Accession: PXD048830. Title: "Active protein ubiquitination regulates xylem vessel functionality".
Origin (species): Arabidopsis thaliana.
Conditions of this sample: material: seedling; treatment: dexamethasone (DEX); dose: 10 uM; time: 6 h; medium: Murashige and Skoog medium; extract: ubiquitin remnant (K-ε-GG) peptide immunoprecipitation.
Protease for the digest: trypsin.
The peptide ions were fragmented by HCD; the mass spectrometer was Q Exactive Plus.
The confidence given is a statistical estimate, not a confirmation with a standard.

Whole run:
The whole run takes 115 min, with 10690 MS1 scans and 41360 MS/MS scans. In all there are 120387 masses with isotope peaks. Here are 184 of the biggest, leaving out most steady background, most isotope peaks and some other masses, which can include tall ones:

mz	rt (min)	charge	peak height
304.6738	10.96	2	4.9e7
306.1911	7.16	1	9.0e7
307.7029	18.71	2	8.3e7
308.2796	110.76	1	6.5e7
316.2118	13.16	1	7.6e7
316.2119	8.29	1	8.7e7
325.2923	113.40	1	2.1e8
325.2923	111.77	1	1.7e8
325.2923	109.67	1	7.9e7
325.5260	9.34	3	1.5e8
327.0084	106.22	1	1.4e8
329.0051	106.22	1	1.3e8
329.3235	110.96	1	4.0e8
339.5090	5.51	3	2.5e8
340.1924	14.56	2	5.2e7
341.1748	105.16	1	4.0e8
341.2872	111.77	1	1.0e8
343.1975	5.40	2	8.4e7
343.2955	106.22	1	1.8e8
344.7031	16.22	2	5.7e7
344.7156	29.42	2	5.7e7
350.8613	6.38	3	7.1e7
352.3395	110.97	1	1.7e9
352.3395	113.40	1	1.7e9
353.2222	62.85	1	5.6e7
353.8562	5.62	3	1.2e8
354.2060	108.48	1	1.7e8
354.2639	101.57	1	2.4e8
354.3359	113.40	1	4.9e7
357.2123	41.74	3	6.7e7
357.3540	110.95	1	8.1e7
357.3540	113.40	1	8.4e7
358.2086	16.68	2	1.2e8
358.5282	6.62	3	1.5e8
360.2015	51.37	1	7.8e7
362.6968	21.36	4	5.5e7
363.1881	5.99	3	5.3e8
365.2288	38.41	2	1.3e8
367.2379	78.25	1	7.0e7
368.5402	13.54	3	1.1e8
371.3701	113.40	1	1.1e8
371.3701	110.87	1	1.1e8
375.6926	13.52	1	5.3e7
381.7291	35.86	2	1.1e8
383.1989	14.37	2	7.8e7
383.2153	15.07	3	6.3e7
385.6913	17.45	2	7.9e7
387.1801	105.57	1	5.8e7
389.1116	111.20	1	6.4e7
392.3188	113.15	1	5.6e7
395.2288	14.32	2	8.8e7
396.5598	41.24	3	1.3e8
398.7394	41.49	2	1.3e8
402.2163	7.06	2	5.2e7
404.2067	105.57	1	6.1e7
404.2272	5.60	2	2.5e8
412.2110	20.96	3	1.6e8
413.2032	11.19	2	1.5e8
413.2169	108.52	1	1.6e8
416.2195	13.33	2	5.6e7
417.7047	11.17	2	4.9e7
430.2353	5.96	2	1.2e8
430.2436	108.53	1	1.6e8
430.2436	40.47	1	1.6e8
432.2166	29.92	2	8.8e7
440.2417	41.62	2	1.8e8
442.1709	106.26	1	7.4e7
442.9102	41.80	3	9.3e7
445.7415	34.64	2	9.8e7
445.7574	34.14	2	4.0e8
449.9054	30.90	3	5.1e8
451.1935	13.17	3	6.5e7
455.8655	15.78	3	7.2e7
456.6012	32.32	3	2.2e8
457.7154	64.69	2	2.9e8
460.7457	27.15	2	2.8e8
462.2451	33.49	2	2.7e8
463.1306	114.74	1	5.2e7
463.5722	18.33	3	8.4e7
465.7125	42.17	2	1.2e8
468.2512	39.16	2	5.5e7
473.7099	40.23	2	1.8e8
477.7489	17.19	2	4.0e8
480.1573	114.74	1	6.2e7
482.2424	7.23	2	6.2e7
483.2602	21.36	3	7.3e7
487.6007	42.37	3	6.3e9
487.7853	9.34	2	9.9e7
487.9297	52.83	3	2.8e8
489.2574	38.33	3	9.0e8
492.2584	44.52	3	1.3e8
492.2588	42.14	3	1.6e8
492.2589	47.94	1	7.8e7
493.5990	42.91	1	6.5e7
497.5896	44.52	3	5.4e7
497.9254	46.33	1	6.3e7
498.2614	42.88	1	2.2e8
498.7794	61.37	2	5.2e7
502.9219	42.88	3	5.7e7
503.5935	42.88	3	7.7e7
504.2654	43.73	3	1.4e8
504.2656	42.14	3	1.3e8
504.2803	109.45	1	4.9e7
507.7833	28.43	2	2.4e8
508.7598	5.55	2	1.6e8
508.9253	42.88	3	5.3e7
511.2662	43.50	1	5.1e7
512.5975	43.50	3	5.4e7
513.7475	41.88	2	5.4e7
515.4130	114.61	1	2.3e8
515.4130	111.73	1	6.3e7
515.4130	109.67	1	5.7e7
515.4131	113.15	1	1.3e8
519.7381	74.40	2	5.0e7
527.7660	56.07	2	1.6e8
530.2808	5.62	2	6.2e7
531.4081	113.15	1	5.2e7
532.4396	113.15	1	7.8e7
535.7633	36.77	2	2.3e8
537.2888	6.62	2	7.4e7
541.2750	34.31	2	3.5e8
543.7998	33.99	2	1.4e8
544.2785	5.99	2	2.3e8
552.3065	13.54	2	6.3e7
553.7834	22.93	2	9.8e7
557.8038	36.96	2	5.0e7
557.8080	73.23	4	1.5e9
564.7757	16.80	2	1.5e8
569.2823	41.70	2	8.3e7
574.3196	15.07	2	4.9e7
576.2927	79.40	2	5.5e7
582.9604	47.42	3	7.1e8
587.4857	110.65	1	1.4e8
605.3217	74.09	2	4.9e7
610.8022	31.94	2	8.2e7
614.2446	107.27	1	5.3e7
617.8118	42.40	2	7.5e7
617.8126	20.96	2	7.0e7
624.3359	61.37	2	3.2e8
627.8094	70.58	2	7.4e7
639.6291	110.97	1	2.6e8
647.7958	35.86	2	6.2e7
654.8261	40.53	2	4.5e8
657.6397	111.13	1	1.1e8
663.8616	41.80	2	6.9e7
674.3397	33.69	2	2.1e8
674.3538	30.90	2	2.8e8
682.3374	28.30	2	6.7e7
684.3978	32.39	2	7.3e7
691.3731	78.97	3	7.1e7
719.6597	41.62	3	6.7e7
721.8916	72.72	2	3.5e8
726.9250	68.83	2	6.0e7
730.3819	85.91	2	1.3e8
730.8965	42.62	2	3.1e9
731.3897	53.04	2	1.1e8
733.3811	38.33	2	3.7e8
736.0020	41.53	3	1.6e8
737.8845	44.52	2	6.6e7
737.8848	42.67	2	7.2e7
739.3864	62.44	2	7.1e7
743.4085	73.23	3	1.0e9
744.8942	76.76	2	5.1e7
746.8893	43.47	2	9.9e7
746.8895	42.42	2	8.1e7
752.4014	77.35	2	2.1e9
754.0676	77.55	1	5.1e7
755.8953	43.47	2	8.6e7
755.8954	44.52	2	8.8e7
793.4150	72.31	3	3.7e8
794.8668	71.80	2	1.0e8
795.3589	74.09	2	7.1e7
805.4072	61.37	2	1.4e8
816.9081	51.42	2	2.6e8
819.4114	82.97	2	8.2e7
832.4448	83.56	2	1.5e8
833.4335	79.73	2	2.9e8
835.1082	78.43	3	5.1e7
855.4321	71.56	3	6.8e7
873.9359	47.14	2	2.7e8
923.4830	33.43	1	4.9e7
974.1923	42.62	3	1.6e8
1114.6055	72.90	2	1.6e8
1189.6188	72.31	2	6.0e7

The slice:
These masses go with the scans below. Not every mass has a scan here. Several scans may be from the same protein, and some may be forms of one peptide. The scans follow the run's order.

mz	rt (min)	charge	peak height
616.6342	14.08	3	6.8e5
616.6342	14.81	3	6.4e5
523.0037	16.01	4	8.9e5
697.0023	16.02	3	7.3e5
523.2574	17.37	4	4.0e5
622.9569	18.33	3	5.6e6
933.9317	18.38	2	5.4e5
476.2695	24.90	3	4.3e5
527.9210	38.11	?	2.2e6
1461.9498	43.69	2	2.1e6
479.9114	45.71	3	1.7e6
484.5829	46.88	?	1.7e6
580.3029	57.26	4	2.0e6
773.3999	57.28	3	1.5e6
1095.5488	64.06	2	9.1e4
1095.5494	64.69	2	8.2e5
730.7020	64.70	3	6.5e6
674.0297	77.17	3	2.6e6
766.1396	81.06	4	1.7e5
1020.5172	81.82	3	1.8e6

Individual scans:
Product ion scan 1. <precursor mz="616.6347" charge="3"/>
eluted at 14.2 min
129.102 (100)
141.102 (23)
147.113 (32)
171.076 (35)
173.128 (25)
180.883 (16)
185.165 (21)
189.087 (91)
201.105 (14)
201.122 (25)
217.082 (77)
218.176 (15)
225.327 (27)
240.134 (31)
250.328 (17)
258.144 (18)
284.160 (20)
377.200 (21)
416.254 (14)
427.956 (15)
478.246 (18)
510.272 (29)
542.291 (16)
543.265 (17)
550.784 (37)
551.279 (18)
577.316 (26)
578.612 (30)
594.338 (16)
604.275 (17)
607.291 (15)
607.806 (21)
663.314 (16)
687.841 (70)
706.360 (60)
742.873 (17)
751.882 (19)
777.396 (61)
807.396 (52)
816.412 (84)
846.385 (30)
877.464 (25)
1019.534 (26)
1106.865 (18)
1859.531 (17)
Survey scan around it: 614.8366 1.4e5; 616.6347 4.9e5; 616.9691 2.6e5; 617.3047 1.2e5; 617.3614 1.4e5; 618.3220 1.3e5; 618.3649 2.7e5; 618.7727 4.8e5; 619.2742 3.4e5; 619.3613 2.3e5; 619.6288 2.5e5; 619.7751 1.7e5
Ions assigned:
ion	m/z
y1-18	129.10
y1	147.11
int. VT-28	173.13
a2	189.09
int. VT	201.12
b2	217.08
y2-18	258.14
y3	377.20
y4	478.25
y8^2	510.27
int. K[GG]AEV	542.29
y5	577.32
y11^2	687.84
y6	706.36
y12-18^2	742.87
y12^2	751.88
y7	777.40
y13-18^2	807.40
y13^2	816.41
y8	1019.53
Candidate: SEEKPEEK[GG]AEVTTEK (99%)
Protein: Patellin-1 (PATL1, Q56WK6)

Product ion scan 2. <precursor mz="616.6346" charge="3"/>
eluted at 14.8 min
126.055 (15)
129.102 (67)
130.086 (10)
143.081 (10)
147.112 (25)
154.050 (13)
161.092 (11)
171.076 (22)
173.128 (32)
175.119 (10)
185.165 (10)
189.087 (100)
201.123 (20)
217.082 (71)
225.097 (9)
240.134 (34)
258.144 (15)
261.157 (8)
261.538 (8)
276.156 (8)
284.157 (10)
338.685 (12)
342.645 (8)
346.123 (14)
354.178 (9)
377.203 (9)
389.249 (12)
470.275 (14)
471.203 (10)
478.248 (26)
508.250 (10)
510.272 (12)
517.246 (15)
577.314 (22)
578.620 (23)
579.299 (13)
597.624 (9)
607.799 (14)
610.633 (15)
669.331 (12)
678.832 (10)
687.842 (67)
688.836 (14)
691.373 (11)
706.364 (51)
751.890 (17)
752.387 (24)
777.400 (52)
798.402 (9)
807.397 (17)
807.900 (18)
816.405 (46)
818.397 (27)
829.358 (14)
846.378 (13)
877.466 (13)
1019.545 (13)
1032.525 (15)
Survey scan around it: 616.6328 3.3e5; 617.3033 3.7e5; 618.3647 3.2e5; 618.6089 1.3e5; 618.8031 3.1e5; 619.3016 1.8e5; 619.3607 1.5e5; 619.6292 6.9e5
Same precursor as scan 1. Shared peaks include scan 1's y5, y6, y7, y8, y8^2, y11^2, y12^2 and y13^2.
Ions assigned:
ion	m/z
y1-18	129.10
y1-17	130.09
y1	147.11
int. VT-28	173.13
a2	189.09
int. VT	201.12
b2	217.08
y2-18	258.14
y2	276.16
b3	346.12
y3	377.20
y4	478.25
y8^2	510.27
y5	577.31
prec-18^3	610.63
y11-18^2	678.83
y11^2	687.84
y6	706.36
y12^2	751.89
y12^2 13C	752.39
y7	777.40
y13-18^2	807.40
y13-17^2	807.90
y13^2	816.41
b7	829.36
y8	1019.55
Candidate: SEEKPEEK[GG]AEVTTEK (99%)
Protein: Patellin-1 (PATL1, Q56WK6)

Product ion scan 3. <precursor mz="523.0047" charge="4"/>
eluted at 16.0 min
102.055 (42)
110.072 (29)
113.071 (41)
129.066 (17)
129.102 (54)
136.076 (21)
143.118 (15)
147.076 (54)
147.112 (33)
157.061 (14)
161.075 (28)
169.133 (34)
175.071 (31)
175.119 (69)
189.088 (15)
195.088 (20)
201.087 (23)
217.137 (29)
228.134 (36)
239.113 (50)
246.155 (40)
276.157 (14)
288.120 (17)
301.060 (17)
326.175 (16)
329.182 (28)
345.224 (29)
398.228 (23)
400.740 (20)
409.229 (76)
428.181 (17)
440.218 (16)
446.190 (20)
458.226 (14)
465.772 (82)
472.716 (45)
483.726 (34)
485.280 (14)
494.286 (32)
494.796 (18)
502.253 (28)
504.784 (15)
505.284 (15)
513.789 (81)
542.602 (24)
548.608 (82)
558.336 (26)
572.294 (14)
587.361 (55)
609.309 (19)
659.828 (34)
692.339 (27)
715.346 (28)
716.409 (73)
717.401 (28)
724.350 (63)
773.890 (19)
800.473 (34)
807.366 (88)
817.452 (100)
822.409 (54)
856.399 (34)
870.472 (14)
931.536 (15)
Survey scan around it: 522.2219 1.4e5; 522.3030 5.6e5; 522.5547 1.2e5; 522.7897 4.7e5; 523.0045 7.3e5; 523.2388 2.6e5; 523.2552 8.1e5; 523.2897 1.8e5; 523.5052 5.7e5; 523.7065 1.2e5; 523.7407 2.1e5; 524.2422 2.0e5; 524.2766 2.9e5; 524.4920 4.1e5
Ions assigned:
ion	m/z
E immonium	102.06
y1-18	129.10
a2	147.08
y1	147.11
b2-18	157.06
b2	175.07
y2	276.16
int. SEA	288.12
b5-18	428.18
y10^3	440.22
b5	446.19
y4	502.25
y13^3	548.61
y14^3	572.29
y9^2	609.31
y10^2	659.83
y11-18^2	715.35
y11^2	724.35
y12^2	773.89
y13^2	822.41
y6-17	856.40
Candidate: SSEAAPVETKSEEK[GG]PEEK (55%); else SSEAAPVETK[GG]SEEKPEEK (40%)
Positional isomers that this scan does not fully resolve.
Protein: Patellin-1 (PATL1, Q56WK6)

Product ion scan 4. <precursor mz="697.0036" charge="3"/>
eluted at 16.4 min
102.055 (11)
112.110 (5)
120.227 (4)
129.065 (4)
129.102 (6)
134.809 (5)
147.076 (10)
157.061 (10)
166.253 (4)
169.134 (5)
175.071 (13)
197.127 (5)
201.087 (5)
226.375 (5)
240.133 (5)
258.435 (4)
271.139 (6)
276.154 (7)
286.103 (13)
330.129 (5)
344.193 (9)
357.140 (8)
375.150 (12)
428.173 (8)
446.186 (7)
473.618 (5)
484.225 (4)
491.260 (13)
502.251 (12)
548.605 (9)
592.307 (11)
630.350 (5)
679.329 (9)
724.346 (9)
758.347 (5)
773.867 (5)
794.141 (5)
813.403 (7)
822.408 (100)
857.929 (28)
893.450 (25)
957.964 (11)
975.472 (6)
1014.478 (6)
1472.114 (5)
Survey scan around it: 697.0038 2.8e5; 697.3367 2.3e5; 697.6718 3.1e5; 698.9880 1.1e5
Ions assigned:
ion	m/z
E immonium	102.06
y1-18	129.10
a2	147.08
b2-18	157.06
int. PV-28	169.13
b2	175.07
int. PV	197.13
int. EA	201.09
int. AAP	240.13
y2	276.15
b3-18	286.10
int. TK[GG]	344.19
b4-18	357.14
b4	375.15
b5-18	428.17
b5	446.19
y4	502.25
y5	630.35
y11^2	724.35
y13-18^2	813.40
y13^2	822.41
y14^2	857.93
y15^2	893.45
y16^2	957.96
y8	975.47
Candidate: SSEAAPVETK[GG]SEEKPEEK (98%)
Protein: Patellin-1 (PATL1, Q56WK6)

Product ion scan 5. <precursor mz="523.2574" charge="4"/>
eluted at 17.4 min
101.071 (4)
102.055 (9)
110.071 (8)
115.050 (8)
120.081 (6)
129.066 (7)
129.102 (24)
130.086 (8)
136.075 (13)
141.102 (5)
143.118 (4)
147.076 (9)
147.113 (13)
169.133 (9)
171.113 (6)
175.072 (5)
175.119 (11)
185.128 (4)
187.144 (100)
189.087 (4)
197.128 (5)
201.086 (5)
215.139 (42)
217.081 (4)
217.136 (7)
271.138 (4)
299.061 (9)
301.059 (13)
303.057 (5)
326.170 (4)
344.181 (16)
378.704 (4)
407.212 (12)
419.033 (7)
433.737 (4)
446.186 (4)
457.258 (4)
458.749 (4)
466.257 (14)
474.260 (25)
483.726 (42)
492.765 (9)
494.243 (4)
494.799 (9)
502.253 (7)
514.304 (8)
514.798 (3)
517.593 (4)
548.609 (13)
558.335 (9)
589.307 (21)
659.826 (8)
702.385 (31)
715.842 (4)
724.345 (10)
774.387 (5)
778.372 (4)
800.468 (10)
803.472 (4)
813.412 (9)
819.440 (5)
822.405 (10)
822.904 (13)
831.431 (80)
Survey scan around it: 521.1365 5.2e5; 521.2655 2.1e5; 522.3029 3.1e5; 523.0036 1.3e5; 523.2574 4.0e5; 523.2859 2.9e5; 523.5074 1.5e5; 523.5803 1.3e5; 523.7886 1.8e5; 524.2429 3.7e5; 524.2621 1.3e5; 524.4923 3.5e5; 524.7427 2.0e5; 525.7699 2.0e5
Ions assigned:
ion	m/z
E immonium	102.06
y1-18	129.10
y1-17	130.09
a2	147.08
y1	147.11
b2	175.07
b5	446.19
y4	502.25
y13^3	548.61
y10^2	659.83
y11-17^2	715.84
y11^2	724.35
y13-18^2	813.41
y13^2	822.41
y13^2 13C	822.90
Candidate: SSEAAPVETKSEEK[GG]PEEK selected as M+1 (50%); else SSEAAPVETK[GG]SEEKPEEK selected as M+1 (10%)
Positional isomers that this scan does not fully resolve.
Protein: Patellin-1 (PATL1, Q56WK6), if the peptide is right

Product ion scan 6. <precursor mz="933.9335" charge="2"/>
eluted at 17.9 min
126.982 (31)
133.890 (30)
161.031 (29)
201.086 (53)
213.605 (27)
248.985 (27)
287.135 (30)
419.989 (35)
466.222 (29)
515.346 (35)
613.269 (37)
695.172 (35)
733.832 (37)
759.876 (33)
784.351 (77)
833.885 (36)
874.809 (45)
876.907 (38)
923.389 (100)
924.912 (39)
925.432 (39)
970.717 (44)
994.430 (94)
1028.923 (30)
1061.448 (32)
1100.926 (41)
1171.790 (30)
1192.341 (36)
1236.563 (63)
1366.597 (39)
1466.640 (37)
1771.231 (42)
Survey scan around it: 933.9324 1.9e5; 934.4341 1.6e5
Ions assigned:
ion	m/z
b2	201.09
b6-18	613.27
y13^2	733.83
y14^2	784.35
y15^2	833.89
y9	923.39
prec-18^2	924.91
y10	994.43
y11	1236.56
y13	1466.64
Candidate: AEVTTEK[GG]ASSAEEDGTK (90%)
Protein: Patellin-1 (PATL1, Q56WK6)

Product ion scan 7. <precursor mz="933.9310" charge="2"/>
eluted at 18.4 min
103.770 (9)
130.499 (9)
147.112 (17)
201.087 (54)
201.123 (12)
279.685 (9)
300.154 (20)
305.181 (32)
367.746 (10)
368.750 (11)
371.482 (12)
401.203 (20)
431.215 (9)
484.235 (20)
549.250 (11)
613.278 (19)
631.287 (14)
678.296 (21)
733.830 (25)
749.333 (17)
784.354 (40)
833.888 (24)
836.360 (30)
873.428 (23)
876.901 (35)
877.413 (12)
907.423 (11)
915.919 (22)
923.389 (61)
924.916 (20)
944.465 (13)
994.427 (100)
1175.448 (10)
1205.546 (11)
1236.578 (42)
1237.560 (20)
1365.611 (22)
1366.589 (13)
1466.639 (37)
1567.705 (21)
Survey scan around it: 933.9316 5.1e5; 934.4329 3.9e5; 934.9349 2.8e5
Same precursor as scan 6. Recurring here: that scan's b2, y9, y10, y11, y13, y13^2, y14^2 and y15^2.
Ions assigned:
ion	m/z
y1	147.11
b2	201.09
int. VT	201.12
b3	300.15
y3	305.18
b4	401.20
int. EVTT	431.22
b5-18	484.24
y5	549.25
b6-18	613.28
b6	631.29
y6	678.30
y13^2	733.83
y7	749.33
y14^2	784.35
y15^2	833.89
y8	836.36
b7	873.43
y9	923.39
prec-18^2	924.92
b8	944.47
y10	994.43
y11	1236.58
y12	1365.61
y13	1466.64
y14	1567.71
Candidate: AEVTTEK[GG]ASSAEEDGTK (99%)
Protein: Patellin-1 (PATL1, Q56WK6)

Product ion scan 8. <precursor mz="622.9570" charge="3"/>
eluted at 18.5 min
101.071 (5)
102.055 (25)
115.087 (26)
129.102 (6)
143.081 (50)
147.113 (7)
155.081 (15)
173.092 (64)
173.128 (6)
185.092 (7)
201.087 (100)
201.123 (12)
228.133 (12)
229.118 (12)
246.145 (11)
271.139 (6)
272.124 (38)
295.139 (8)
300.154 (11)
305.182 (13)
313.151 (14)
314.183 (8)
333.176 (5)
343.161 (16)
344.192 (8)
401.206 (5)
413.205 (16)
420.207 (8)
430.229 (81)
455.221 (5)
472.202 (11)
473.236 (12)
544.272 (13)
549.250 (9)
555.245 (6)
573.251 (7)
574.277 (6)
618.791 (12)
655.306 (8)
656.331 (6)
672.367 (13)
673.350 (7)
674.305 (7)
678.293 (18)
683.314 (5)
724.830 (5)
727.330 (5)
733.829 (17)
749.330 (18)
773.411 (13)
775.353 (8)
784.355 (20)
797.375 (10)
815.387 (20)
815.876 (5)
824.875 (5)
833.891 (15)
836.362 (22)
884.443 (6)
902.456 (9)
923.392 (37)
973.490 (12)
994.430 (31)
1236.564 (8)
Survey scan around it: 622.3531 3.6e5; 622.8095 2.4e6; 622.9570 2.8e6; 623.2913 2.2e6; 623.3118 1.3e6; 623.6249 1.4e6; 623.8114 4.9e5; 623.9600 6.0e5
The same neutral mass as scan 7, in a different charge state and at about the same time. Recurring here: scan 7's y7, y8, y9, y10, y11, y13^2, y14^2 and y15^2.
Ions assigned:
ion	m/z
E immonium	102.06
y1-18	129.10
y1	147.11
a2	173.09
int. VT-28	173.13
b2	201.09
int. VT	201.12
int. EV	229.12
b3	300.15
y3	305.18
int. K[GG]A	314.18
b4	401.21
y4	420.21
int. TEK[GG]-18	455.22
int. TEK[GG]	473.24
int. TEK[GG]A	544.27
y5	549.25
y11^2	618.79
y12-18^2	674.31
y6	678.29
y12^2	683.31
y13-18^2	724.83
y13^2	733.83
y7	749.33
y14-18^2	775.35
y14^2	784.36
y15^2	833.89
y8	836.36
y9	923.39
y10	994.43
y11	1236.56
Candidate: AEVTTEK[GG]ASSAEEDGTK (99%)
Protein: Patellin-1 (PATL1, Q56WK6)

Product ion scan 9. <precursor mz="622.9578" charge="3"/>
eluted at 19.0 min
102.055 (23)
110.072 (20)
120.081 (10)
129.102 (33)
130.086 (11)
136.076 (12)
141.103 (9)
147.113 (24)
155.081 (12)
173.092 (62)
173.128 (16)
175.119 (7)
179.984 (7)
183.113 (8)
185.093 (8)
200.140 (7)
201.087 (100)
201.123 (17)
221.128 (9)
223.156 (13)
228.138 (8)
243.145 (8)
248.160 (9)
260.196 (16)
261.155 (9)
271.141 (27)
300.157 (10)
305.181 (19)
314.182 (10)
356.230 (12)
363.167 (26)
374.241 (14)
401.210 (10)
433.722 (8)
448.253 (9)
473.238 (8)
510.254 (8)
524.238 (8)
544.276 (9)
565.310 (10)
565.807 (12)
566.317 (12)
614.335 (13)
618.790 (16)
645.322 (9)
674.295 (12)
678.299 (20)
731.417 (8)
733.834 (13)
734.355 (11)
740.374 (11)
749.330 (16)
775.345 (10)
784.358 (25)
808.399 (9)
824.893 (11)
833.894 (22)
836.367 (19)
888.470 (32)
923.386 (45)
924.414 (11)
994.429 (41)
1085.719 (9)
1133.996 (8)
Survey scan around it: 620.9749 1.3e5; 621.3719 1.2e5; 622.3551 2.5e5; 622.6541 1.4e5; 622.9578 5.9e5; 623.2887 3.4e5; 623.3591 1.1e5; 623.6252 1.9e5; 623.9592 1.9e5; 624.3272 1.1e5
The same neutral mass as scan 6, in a different charge state. Recurring here: that scan's b2, y9, y10, y13^2, y14^2 and y15^2.
Ions assigned:
ion	m/z
E immonium	102.06
y1-18	129.10
y1-17	130.09
y1	147.11
a2	173.09
int. VT-28	173.13
int. VT-18	183.11
b2	201.09
int. VT	201.12
y2	248.16
b3	300.16
y3	305.18
int. K[GG]A	314.18
int. TEK[GG]	473.24
int. TEK[GG]A	544.28
y11^2	618.79
y12-18^2	674.30
y6	678.30
y13^2	733.83
y7	749.33
y14-18^2	775.35
y14^2	784.36
y15-18^2	824.89
y15^2	833.89
y8	836.37
y9	923.39
y10	994.43
Candidate: AEVTTEK[GG]ASSAEEDGTK (99%)
Protein: Patellin-1 (PATL1, Q56WK6)

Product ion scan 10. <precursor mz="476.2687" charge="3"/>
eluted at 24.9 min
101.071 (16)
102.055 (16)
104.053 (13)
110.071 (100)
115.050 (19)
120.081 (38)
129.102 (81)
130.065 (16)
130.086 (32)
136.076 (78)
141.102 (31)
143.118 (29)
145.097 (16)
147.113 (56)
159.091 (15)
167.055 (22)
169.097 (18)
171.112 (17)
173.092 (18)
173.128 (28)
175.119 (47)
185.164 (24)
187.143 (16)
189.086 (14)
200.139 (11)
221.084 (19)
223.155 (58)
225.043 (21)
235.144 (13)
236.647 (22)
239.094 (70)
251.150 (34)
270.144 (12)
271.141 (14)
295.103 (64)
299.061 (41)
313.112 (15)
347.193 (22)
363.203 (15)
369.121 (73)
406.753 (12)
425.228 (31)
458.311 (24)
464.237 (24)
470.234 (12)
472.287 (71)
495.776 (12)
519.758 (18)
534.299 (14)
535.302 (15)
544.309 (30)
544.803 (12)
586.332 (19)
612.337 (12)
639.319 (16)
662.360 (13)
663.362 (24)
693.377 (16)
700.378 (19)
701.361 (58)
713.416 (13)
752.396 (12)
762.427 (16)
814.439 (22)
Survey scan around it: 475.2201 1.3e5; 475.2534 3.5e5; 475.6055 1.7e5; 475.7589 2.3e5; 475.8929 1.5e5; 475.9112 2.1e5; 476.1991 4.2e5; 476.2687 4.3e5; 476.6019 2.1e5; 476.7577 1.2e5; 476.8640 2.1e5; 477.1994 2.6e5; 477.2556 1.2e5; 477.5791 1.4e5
Ions assigned:
ion	m/z
H immonium	110.07
y1	175.12
y7^2	347.19
y11^3	363.20
y10^2	495.78
b4	534.30
y11-18^2	535.30
y11^2	544.31
y7	693.38
b7-17	814.44
Candidate: K[GG]PPPSLPAVHGGR (90%)
Protein: hypothetical protein (At3g19030, A0A384LCB2)

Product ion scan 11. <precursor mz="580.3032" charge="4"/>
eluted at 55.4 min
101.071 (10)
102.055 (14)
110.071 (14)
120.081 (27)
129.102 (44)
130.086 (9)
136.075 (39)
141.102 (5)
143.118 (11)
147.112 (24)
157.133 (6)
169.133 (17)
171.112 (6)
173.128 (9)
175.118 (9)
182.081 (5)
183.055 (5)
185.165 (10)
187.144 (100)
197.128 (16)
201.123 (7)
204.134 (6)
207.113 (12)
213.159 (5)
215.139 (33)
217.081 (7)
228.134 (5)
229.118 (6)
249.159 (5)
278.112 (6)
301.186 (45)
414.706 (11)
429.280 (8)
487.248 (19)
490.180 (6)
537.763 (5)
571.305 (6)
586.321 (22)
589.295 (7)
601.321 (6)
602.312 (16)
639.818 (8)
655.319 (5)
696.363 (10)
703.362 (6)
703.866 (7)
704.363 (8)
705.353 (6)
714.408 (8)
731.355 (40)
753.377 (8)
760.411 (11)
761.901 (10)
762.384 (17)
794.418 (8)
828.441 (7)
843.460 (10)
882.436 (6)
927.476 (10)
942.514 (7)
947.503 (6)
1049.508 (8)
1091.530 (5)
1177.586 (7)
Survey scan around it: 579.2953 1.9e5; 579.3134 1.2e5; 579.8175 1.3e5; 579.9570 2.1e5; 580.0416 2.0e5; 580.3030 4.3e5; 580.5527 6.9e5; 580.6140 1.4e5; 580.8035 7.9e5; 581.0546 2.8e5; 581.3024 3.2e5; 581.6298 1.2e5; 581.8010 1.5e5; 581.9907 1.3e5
Ions assigned:
ion	m/z
E immonium	102.06
F immonium	120.08
y1-18	129.10
y1-17	130.09
b3-18^2	141.10
y1	147.11
y2	204.13
y3	301.19
b8^2	414.71
y5	487.25
b11^2	571.31
y6	586.32
y10^2	589.30
b6	602.31
y11^2	639.82
y12^2	696.36
a7	703.36
b7	731.36
y14^2	794.42
b9	927.48
b19-17^2	1049.51
y10	1177.59
Candidate: KIGSTDEPVITDSFK[GG]VGEPGK (99%)
Protein: Patellin-1 (PATL1, Q56WK6)

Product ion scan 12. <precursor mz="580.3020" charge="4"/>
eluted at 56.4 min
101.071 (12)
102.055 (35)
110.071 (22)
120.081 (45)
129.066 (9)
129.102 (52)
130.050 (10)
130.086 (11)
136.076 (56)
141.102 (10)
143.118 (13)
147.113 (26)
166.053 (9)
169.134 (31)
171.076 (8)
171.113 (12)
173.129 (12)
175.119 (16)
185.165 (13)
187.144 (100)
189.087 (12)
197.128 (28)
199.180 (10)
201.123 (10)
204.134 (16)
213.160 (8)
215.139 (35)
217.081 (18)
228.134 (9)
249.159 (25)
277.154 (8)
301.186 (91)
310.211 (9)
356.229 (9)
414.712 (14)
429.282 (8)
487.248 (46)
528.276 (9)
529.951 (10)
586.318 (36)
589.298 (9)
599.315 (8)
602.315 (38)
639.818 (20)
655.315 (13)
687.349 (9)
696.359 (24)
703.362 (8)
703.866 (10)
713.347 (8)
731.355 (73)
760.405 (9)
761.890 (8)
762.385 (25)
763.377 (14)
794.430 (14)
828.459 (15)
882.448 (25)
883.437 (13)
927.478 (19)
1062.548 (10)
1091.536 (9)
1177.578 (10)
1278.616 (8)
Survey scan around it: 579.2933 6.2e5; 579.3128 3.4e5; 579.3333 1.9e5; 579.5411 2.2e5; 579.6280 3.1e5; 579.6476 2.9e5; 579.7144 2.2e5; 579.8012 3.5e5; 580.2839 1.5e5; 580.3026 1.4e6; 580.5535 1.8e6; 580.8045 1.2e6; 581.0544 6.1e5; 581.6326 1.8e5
The same precursor as scan 11. Recurring here: scan 11's y3, y5, y6, y10, y10^2, y11^2, y12^2 and y14^2.
Ions assigned:
ion	m/z
E immonium	102.06
F immonium	120.08
y1-18	129.10
y1-17	130.09
b3-18^2	141.10
int. IG-28	143.12
y1	147.11
int. PV-28	169.13
int. ST-18	171.08
int. IG	171.11
int. VI-28	185.17
int. IT-28	187.14
int. ST	189.09
int. PV	197.13
y2	204.13
int. VI	213.16
int. IT	215.14
int. TD	217.08
y3	301.19
int. PVI	310.21
b8^2	414.71
y5	487.25
int. K[GG]VGE	528.28
y14^3	529.95
y6	586.32
y10^2	589.30
b6	602.32
y11^2	639.82
y12-18^2	687.35
y12^2	696.36
a7	703.36
b7-18	713.35
b7	731.36
y14^2	794.43
y7	828.46
b9	927.48
y9	1062.55
y10	1177.58
y11	1278.62
Candidate: KIGSTDEPVITDSFK[GG]VGEPGK (99%)
Protein: Patellin-1 (PATL1, Q56WK6)

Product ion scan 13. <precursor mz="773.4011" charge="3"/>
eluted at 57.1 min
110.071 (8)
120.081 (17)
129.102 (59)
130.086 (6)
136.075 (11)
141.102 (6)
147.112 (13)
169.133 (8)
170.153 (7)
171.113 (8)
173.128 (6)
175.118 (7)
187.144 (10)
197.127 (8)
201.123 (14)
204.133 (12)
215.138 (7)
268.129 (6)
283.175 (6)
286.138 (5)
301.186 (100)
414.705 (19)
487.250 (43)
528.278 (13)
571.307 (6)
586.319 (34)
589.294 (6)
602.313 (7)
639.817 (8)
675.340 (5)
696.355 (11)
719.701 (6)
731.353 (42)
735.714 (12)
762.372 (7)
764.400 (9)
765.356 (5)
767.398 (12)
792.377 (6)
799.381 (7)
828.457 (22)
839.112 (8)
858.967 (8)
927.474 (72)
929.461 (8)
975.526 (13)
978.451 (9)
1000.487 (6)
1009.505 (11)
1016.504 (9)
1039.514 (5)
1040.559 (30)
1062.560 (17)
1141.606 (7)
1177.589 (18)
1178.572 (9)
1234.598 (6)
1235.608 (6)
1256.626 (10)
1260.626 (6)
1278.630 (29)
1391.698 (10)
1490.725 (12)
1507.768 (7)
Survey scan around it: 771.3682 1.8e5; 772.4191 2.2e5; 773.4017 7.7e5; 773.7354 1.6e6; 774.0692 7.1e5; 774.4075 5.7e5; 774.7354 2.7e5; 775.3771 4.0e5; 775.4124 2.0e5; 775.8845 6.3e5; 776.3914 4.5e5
Same neutral mass as scan 11, in a different charge state, but 2 min later. Recurring here: that scan's y2, y3, y5, y6, y10, y10^2, y11^2 and y12^2.
Ions assigned:
ion	m/z
F immonium	120.08
y1-18	129.10
y1-17	130.09
b3-18^2	141.10
y1	147.11
int. PV-28	169.13
int. IG	171.11
int. IT-28	187.14
int. PV	197.13
y2	204.13
int. IT	215.14
int. VGE-18	268.13
y3-18	283.18
int. VGE	286.14
y3	301.19
b8^2	414.71
y5	487.25
int. K[GG]VGE	528.28
b11^2	571.31
y6	586.32
y10^2	589.29
b6	602.31
y11^2	639.82
y12^2	696.36
b7	731.35
prec-18^3	767.40
y7	828.46
b9	927.47
y8	975.53
b18-18^2	1000.49
b18^2	1009.51
b10	1040.56
y9	1062.56
b11	1141.61
y10	1177.59
b12	1256.63
y11-18	1260.63
y11	1278.63
y12	1391.70
b14	1490.73
Candidate: KIGSTDEPVITDSFK[GG]VGEPGK (99%)
Protein: Patellin-1 (PATL1, Q56WK6)

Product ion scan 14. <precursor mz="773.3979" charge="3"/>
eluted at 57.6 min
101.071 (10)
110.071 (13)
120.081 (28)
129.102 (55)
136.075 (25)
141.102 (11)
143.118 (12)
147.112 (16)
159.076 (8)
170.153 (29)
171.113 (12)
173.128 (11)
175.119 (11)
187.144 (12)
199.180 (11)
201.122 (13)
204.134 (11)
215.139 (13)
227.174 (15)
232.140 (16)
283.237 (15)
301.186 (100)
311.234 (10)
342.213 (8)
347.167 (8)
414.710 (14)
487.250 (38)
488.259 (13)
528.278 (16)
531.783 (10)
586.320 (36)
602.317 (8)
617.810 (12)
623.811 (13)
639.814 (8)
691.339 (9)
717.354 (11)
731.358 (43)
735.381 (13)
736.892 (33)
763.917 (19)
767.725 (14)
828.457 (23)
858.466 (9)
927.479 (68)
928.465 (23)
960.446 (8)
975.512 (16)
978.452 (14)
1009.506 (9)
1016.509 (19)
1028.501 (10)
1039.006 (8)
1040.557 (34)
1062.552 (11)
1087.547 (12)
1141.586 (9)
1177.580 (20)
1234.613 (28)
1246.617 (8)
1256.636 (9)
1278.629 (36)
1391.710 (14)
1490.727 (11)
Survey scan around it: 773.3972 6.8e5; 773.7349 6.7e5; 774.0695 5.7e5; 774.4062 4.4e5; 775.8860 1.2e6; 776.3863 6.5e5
Same neutral mass as scan 12, in a different charge state. The peaks in common include scan 12's y3, y5, y6, y7, y9, y10, y11 and y11^2.
Ions assigned:
ion	m/z
F immonium	120.08
y1-18	129.10
b3-18^2	141.10
int. IG-28	143.12
y1	147.11
int. IG	171.11
int. IT-28	187.14
y2	204.13
int. IT	215.14
y3	301.19
int. K[GG]V	342.21
b8^2	414.71
y5	487.25
y8^2	488.26
int. K[GG]VGE	528.28
y9^2	531.78
y6	586.32
b6	602.32
y11^2	639.81
b7	731.36
y13-18^2	736.89
prec-17^3	767.73
y7	828.46
b9	927.48
y8	975.51
b18^2	1009.51
y19^2	1039.01
b10	1040.56
y9	1062.55
y10	1177.58
b12	1256.64
y11	1278.63
y12	1391.71
b14	1490.73
Candidate: KIGSTDEPVITDSFK[GG]VGEPGK (99%)
Protein: Patellin-1 (PATL1, Q56WK6)

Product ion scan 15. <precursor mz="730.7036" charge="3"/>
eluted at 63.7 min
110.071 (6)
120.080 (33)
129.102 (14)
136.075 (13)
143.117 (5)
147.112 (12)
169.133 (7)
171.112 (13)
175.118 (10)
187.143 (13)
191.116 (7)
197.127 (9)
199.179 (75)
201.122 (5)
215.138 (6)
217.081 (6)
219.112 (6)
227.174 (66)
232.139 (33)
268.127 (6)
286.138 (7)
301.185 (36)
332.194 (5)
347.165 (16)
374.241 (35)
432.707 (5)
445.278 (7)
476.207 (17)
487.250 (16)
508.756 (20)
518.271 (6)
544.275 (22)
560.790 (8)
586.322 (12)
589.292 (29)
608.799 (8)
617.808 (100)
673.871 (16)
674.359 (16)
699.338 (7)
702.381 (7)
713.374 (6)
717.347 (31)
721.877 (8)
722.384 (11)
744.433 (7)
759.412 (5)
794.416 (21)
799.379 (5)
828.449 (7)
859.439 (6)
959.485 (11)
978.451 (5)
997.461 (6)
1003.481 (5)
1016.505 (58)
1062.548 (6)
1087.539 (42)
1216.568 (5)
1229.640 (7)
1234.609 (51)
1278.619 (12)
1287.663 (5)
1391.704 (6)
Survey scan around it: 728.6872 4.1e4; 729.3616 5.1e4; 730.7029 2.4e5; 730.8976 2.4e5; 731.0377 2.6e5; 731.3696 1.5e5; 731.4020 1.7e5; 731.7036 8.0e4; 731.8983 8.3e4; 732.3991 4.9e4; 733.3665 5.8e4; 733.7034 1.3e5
Relative to scan 14, this peptide measures about 128.08 Da lighter. The peaks in common include scan 14's y1, y3, y5, y6, y7, y9, y11 and y12. Shifted by that mass: that scan's b9 to 799.38 (b8 here).
Ions assigned:
ion	m/z
F immonium	120.08
y1-18	129.10
a2	143.12
y1	147.11
b2	171.11
y3	301.19
y5	487.25
y6	586.32
y10^2	589.29
y14^2	794.42
b8	799.38
y7	828.45
y9	1062.55
y11	1278.62
y12	1391.70
Candidate: IGSTDEPVITDSFK[GG]VGEPGK (99%)
Protein: Patellin-1 (PATL1, Q56WK6)

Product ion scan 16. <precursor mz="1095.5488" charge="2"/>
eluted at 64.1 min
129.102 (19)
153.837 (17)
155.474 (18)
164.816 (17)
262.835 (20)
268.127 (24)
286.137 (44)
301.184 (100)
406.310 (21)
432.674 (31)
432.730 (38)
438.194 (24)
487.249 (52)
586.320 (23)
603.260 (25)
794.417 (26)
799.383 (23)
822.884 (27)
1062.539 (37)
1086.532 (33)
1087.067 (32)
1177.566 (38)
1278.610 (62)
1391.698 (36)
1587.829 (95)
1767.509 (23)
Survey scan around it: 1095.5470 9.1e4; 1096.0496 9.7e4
Same neutral mass as scan 15, at another charge and at about the same time. Shared peaks include that scan's b8, y3, y5, y6, y9, y11, y12 and y14^2.
Ions assigned:
ion	m/z
y1-18	129.10
int. VGE-18	268.13
int. VGE	286.14
y3	301.18
y5	487.25
y6	586.32
b6	603.26
y14^2	794.42
b8	799.38
y9	1062.54
prec-18^2	1086.53
y10	1177.57
y11	1278.61
y12	1391.70
y14	1587.83
Candidate: IGSTDEPVITDSFK[GG]VGEPGK (90%)
Protein: Patellin-1 (PATL1, Q56WK6)

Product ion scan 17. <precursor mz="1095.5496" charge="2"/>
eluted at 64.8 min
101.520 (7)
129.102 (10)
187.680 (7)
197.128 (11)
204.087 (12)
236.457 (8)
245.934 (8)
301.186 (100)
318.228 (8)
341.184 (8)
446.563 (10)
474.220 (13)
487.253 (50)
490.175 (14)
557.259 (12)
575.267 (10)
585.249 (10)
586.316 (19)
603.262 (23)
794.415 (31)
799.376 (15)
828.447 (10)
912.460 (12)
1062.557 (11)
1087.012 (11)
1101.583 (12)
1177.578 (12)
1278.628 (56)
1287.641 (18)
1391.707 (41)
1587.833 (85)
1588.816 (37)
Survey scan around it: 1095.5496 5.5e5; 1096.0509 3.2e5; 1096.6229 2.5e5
Same precursor as scan 16. Recurring here: that scan's y5, y6, y9, y10, y11, y12, y14 and y14^2.
Ions assigned:
ion	m/z
y1-18	129.10
int. PV	197.13
y3	301.19
b4-18	341.18
b5	474.22
y5	487.25
a6	575.27
b6-18	585.25
y6	586.32
b6	603.26
y14^2	794.42
b8	799.38
y7	828.45
b9	912.46
y9	1062.56
y10	1177.58
y11	1278.63
y12	1391.71
y14	1587.83
Candidate: IGSTDEPVITDSFK[GG]VGEPGK (99%)
Protein: Patellin-1 (PATL1, Q56WK6)

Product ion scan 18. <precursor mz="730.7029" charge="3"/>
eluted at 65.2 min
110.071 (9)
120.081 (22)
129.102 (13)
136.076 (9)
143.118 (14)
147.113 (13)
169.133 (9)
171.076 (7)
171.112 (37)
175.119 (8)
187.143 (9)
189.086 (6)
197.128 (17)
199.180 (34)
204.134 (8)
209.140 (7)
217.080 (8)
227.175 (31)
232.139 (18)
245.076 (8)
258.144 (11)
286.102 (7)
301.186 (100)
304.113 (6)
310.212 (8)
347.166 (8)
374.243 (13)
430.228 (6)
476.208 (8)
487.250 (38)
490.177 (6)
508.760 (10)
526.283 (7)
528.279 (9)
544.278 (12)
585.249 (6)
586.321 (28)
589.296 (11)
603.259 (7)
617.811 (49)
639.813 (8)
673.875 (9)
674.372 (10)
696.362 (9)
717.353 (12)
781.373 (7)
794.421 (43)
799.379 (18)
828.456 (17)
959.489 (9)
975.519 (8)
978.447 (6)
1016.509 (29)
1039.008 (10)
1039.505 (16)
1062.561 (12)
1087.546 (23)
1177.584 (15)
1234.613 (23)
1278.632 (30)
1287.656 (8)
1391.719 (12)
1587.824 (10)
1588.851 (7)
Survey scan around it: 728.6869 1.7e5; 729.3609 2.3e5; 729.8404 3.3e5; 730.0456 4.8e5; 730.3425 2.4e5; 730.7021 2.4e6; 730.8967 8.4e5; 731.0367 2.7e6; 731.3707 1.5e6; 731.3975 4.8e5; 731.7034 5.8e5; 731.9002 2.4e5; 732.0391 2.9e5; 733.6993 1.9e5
The same precursor as scan 15, but 2 min later. Recurring here: scan 15's y5, y6, y7, y9, y10^2, y11, y12 and y14^2.
Ions assigned:
ion	m/z
F immonium	120.08
y1-18	129.10
a2	143.12
y1	147.11
int. PV-28	169.13
int. ST-18	171.08
b2	171.11
int. ST	189.09
int. PV	197.13
y2	204.13
int. TD	217.08
int. DE	245.08
b3	258.14
int. STD-18	286.10
y3	301.19
int. STD	304.11
int. PVI	310.21
y4	430.23
y5	487.25
int. PVITD	526.28
int. K[GG]VGE	528.28
b6-18	585.25
y6	586.32
y10^2	589.30
b6	603.26
y11^2	639.81
y12^2	696.36
b8-18	781.37
y14^2	794.42
b8	799.38
y7	828.46
y8	975.52
y19^2	1039.01
y19^2 13C	1039.51
y9	1062.56
y10	1177.58
y11	1278.63
y12	1391.72
y14	1587.82
Candidate: IGSTDEPVITDSFK[GG]VGEPGK (99%)
Protein: Patellin-1 (PATL1, Q56WK6)

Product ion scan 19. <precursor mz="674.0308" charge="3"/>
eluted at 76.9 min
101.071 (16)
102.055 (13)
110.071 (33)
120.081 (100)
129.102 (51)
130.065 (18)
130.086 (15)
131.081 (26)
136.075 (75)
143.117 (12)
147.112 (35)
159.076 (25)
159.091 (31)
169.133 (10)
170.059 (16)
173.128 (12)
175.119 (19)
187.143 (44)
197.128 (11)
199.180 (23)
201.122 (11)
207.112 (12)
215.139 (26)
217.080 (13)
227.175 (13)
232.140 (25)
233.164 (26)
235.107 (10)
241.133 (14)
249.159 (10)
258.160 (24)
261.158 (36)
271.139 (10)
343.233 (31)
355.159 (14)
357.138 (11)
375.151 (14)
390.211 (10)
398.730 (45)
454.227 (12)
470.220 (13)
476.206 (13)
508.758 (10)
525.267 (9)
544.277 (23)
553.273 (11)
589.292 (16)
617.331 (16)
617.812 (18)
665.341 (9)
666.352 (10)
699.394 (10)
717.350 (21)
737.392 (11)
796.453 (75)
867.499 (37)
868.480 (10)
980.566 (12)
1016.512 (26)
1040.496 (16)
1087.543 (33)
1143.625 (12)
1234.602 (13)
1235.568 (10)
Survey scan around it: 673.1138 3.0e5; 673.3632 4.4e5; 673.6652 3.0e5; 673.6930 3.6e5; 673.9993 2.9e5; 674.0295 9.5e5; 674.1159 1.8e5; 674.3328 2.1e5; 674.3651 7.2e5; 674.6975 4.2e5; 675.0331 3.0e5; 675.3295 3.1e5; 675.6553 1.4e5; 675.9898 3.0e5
Ions assigned:
ion	m/z
Q immonium	101.07
E immonium	102.06
F immonium	120.08
y1-18	129.10
y1-17	130.09
a2	131.08
Y immonium	136.08
y1	147.11
b2	159.08
int. VP-28	169.13
int. TI-28	187.14
int. VP	197.13
int. TI	215.14
int. DT	217.08
int. IF-28	233.16
int. IF	261.16
y3	343.23
int. PEQ	355.16
b4-18	357.14
b4	375.15
int. FK[GG]	390.21
y7^2	398.73
int. PEQV	454.23
b5-18	470.22
int. FK[GG]Y	553.27
y6	699.39
b12-17^2	717.35
y7	796.45
y8	867.50
y9	980.57
b8	1040.50
y10	1143.63
Candidate: SADTIFK[GG]YIAPEQVPVK (99%)
Protein: Patellin-1 (PATL1, Q56WK6)

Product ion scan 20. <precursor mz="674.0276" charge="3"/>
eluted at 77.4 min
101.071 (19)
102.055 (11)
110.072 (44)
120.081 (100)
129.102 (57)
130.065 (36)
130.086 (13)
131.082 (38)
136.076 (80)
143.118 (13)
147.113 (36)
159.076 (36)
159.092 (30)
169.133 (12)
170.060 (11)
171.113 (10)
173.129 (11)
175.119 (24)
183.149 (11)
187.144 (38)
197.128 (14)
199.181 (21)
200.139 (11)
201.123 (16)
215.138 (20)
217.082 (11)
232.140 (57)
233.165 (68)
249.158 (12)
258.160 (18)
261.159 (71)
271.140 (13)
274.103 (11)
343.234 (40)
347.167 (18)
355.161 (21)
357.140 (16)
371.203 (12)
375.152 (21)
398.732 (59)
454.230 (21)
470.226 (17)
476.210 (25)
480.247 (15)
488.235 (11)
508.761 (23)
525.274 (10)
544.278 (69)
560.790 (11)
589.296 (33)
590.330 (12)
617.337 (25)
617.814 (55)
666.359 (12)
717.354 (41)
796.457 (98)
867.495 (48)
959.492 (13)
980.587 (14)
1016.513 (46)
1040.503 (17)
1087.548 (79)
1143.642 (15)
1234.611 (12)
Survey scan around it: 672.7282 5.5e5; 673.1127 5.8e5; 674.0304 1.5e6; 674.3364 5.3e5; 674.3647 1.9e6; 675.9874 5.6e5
The same precursor as scan 19. Recurring here: that scan's b8, y1, y3, y7, y7^2, y8, y9 and y10.
Ions assigned:
ion	m/z
Q immonium	101.07
E immonium	102.06
F immonium	120.08
y1-18	129.10
y1-17	130.09
a2	131.08
Y immonium	136.08
y1	147.11
b2	159.08
b3	274.10
y3	343.23
int. PEQ	355.16
b4-18	357.14
b4	375.15
y7^2	398.73
int. PEQV	454.23
b5-18	470.23
b5	488.24
int. K[GG]YIA	590.33
int. IFK[GG]Y	666.36
b12-17^2	717.35
y7	796.46
y8	867.50
y9	980.59
b8	1040.50
y10	1143.64
Candidate: SADTIFK[GG]YIAPEQVPVK (99%)
Protein: Patellin-1 (PATL1, Q56WK6)

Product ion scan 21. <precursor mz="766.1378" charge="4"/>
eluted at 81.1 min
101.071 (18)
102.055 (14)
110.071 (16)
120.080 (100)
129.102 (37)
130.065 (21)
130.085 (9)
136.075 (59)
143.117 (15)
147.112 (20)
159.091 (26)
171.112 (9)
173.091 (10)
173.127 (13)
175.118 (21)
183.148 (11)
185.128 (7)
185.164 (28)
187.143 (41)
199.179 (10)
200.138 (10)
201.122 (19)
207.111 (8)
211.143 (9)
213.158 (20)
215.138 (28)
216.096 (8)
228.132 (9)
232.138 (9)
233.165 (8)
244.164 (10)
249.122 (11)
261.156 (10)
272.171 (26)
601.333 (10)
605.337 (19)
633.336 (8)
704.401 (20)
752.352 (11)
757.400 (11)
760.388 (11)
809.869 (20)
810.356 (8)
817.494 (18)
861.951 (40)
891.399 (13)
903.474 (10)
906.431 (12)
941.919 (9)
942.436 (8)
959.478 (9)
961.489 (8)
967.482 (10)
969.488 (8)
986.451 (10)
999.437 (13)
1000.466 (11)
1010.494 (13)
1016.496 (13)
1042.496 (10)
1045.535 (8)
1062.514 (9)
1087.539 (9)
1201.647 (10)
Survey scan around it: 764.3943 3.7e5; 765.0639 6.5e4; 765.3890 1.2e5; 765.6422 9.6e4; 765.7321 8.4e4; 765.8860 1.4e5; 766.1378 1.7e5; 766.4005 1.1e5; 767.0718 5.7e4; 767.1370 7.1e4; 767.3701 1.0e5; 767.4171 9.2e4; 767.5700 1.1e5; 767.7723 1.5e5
Ions assigned:
ion	m/z
Q immonium	101.07
E immonium	102.06
F immonium	120.08
Y immonium	136.08
y1	175.12
a2	185.16
b2	213.16
y4	605.34
y5	704.40
y6	817.49
y15^2	861.95
Candidate: VLGADVSYGAQFEPTTEGSYAVIVSK[GG]TR selected as M+2 (40%); else VLGADVSYGAQ[Deamidated]FEPTTEGSYAVIVSK[GG]TR selected as M+1 (15%)
A deamidated peptide is hard to tell from a heavier isotope of the unmodified one.
Protein: Patellin-1 (PATL1, Q56WK6), if the peptide is right

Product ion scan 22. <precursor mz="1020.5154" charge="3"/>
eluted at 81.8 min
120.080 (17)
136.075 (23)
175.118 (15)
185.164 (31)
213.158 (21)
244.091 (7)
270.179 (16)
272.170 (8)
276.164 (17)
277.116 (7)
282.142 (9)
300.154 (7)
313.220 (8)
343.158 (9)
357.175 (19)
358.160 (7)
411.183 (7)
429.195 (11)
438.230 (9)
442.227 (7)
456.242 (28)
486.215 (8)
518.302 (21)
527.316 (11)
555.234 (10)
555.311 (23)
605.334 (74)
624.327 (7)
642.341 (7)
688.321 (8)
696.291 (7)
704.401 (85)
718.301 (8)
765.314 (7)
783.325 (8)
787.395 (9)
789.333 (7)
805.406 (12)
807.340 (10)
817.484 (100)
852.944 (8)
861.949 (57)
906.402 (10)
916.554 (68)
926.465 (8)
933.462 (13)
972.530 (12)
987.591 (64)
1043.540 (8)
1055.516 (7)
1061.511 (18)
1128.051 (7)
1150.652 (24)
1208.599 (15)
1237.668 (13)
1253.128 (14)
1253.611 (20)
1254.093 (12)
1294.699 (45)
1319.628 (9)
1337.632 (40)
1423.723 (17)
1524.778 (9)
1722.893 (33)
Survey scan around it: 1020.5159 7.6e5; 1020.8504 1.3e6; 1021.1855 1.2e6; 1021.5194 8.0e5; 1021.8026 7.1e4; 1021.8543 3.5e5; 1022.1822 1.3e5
Ions assigned:
ion	m/z
F immonium	120.08
Y immonium	136.08
y1	175.12
a2	185.16
b2	213.16
int. GAD	244.09
b3	270.18
y2	276.16
int. FE	277.12
int. PTT-18	282.14
int. PTT	300.15
int. GADV	343.16
int. LGAD	357.18
int. EPTT	429.20
b5-18	438.23
b5	456.24
int. PTTEG	486.22
y3	518.30
a6	527.32
b6	555.31
y4	605.33
b7-18	624.33
b7	642.34
y5	704.40
b8-18	787.40
b8	805.41
y6	817.48
y15-18^2	852.94
y15^2	861.95
y7	916.55
y16^2	926.47
b10	933.46
y8	987.59
y18-17^2	1055.52
b11	1061.51
y20^2	1128.05
y9	1150.65
b12	1208.60
y10	1237.67
y11	1294.70
b13-18	1319.63
b13	1337.63
y13	1524.78
y15	1722.89
Candidate: VLGADVSYGAQFEPTTEGSYAVIVSK[GG]TR (99%)
Protein: Patellin-1 (PATL1, Q56WK6)

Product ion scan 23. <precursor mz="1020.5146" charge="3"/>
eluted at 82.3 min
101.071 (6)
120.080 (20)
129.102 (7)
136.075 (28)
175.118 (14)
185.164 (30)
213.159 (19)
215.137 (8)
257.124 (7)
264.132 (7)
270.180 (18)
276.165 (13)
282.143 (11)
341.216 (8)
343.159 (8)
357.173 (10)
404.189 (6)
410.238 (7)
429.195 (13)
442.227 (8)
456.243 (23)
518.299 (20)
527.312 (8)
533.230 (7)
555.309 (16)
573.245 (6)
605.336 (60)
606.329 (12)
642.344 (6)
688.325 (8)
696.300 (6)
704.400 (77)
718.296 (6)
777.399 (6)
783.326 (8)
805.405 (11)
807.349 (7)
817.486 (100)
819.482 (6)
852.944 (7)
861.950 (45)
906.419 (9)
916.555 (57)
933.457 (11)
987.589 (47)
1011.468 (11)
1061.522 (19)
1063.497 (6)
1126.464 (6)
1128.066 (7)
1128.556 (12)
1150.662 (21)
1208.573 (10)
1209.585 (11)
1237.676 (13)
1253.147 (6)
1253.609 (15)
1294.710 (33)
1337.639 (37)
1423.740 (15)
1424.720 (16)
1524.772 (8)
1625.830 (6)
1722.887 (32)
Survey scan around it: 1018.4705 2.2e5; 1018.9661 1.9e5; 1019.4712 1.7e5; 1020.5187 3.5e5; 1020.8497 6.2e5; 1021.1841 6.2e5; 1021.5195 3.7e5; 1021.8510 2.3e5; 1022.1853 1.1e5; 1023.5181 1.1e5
Same precursor as scan 22. Recurring here: that scan's y8, y9, y10, y11, y13, y15, y15^2 and y20^2.
Ions assigned:
ion	m/z
Q immonium	101.07
F immonium	120.08
Y immonium	136.08
y1	175.12
a2	185.16
b2	213.16
int. GAQ	257.12
b3	270.18
y2	276.17
b4	341.22
int. GADV	343.16
int. LGAD	357.17
int. GAQF	404.19
int. EPTT	429.20
b5	456.24
y3	518.30
a6	527.31
b6	555.31
int. PTTEGS	573.25
y4	605.34
b7	642.34
y5	704.40
b8	805.41
y6	817.49
y15-18^2	852.94
y15^2	861.95
y7	916.56
b10	933.46
y8	987.59
b11	1061.52
y20^2	1128.07
y9	1150.66
b12	1208.57
y21^2	1209.59
y10	1237.68
y11	1294.71
b13	1337.64
y12	1423.74
y13	1524.77
y14	1625.83
y15	1722.89
Candidate: VLGADVSYGAQFEPTTEGSYAVIVSK[GG]TR (99%)
Protein: Patellin-1 (PATL1, Q56WK6)

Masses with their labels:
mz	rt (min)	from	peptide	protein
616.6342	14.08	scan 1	SEEKPEEK[GG]AEVTTEK	PATL1
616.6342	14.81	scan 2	SEEKPEEK[GG]AEVTTEK	PATL1
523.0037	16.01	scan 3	SSEAAPVETKSEEK[GG]PEEK (site uncertain)	PATL1
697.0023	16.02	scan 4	SSEAAPVETK[GG]SEEKPEEK	PATL1
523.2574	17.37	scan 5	SSEAAPVETKSEEK[GG]PEEK selected as M+1 (uncertain)	PATL1, if the peptide is right
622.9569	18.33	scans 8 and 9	AEVTTEK[GG]ASSAEEDGTK	PATL1
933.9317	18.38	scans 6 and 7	AEVTTEK[GG]ASSAEEDGTK	PATL1
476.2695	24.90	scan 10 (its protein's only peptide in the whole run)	K[GG]PPPSLPAVHGGR	hypothetical protein (A0A384LCB2) (rests on one peptide)
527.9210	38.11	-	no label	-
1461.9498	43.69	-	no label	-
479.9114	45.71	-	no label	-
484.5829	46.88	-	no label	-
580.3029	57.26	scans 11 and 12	KIGSTDEPVITDSFK[GG]VGEPGK	PATL1
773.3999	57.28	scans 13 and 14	KIGSTDEPVITDSFK[GG]VGEPGK	PATL1
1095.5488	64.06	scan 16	IGSTDEPVITDSFK[GG]VGEPGK	PATL1
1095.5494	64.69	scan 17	IGSTDEPVITDSFK[GG]VGEPGK	PATL1
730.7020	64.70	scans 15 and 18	IGSTDEPVITDSFK[GG]VGEPGK	PATL1
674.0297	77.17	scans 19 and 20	SADTIFK[GG]YIAPEQVPVK	PATL1
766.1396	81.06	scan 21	VLGADVSYGAQFEPTTEGSYAVIVSK[GG]TR selected as M+2 (only a guess)	PATL1, if the peptide is right
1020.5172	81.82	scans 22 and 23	VLGADVSYGAQFEPTTEGSYAVIVSK[GG]TR	PATL1

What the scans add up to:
- Scans 1, 2, 3, 4, 6, 7, 8, 9, 11, 12, 13, 14, 15, 16, 17, 18, 19, 20, 22 and 23: 7 peptides of Patellin-1 (PATL1, Q56WK6). These scans cover residues 168-202, 443-459 and 503-551 of its 573 residues. Scans 5 and 21 may belong here too.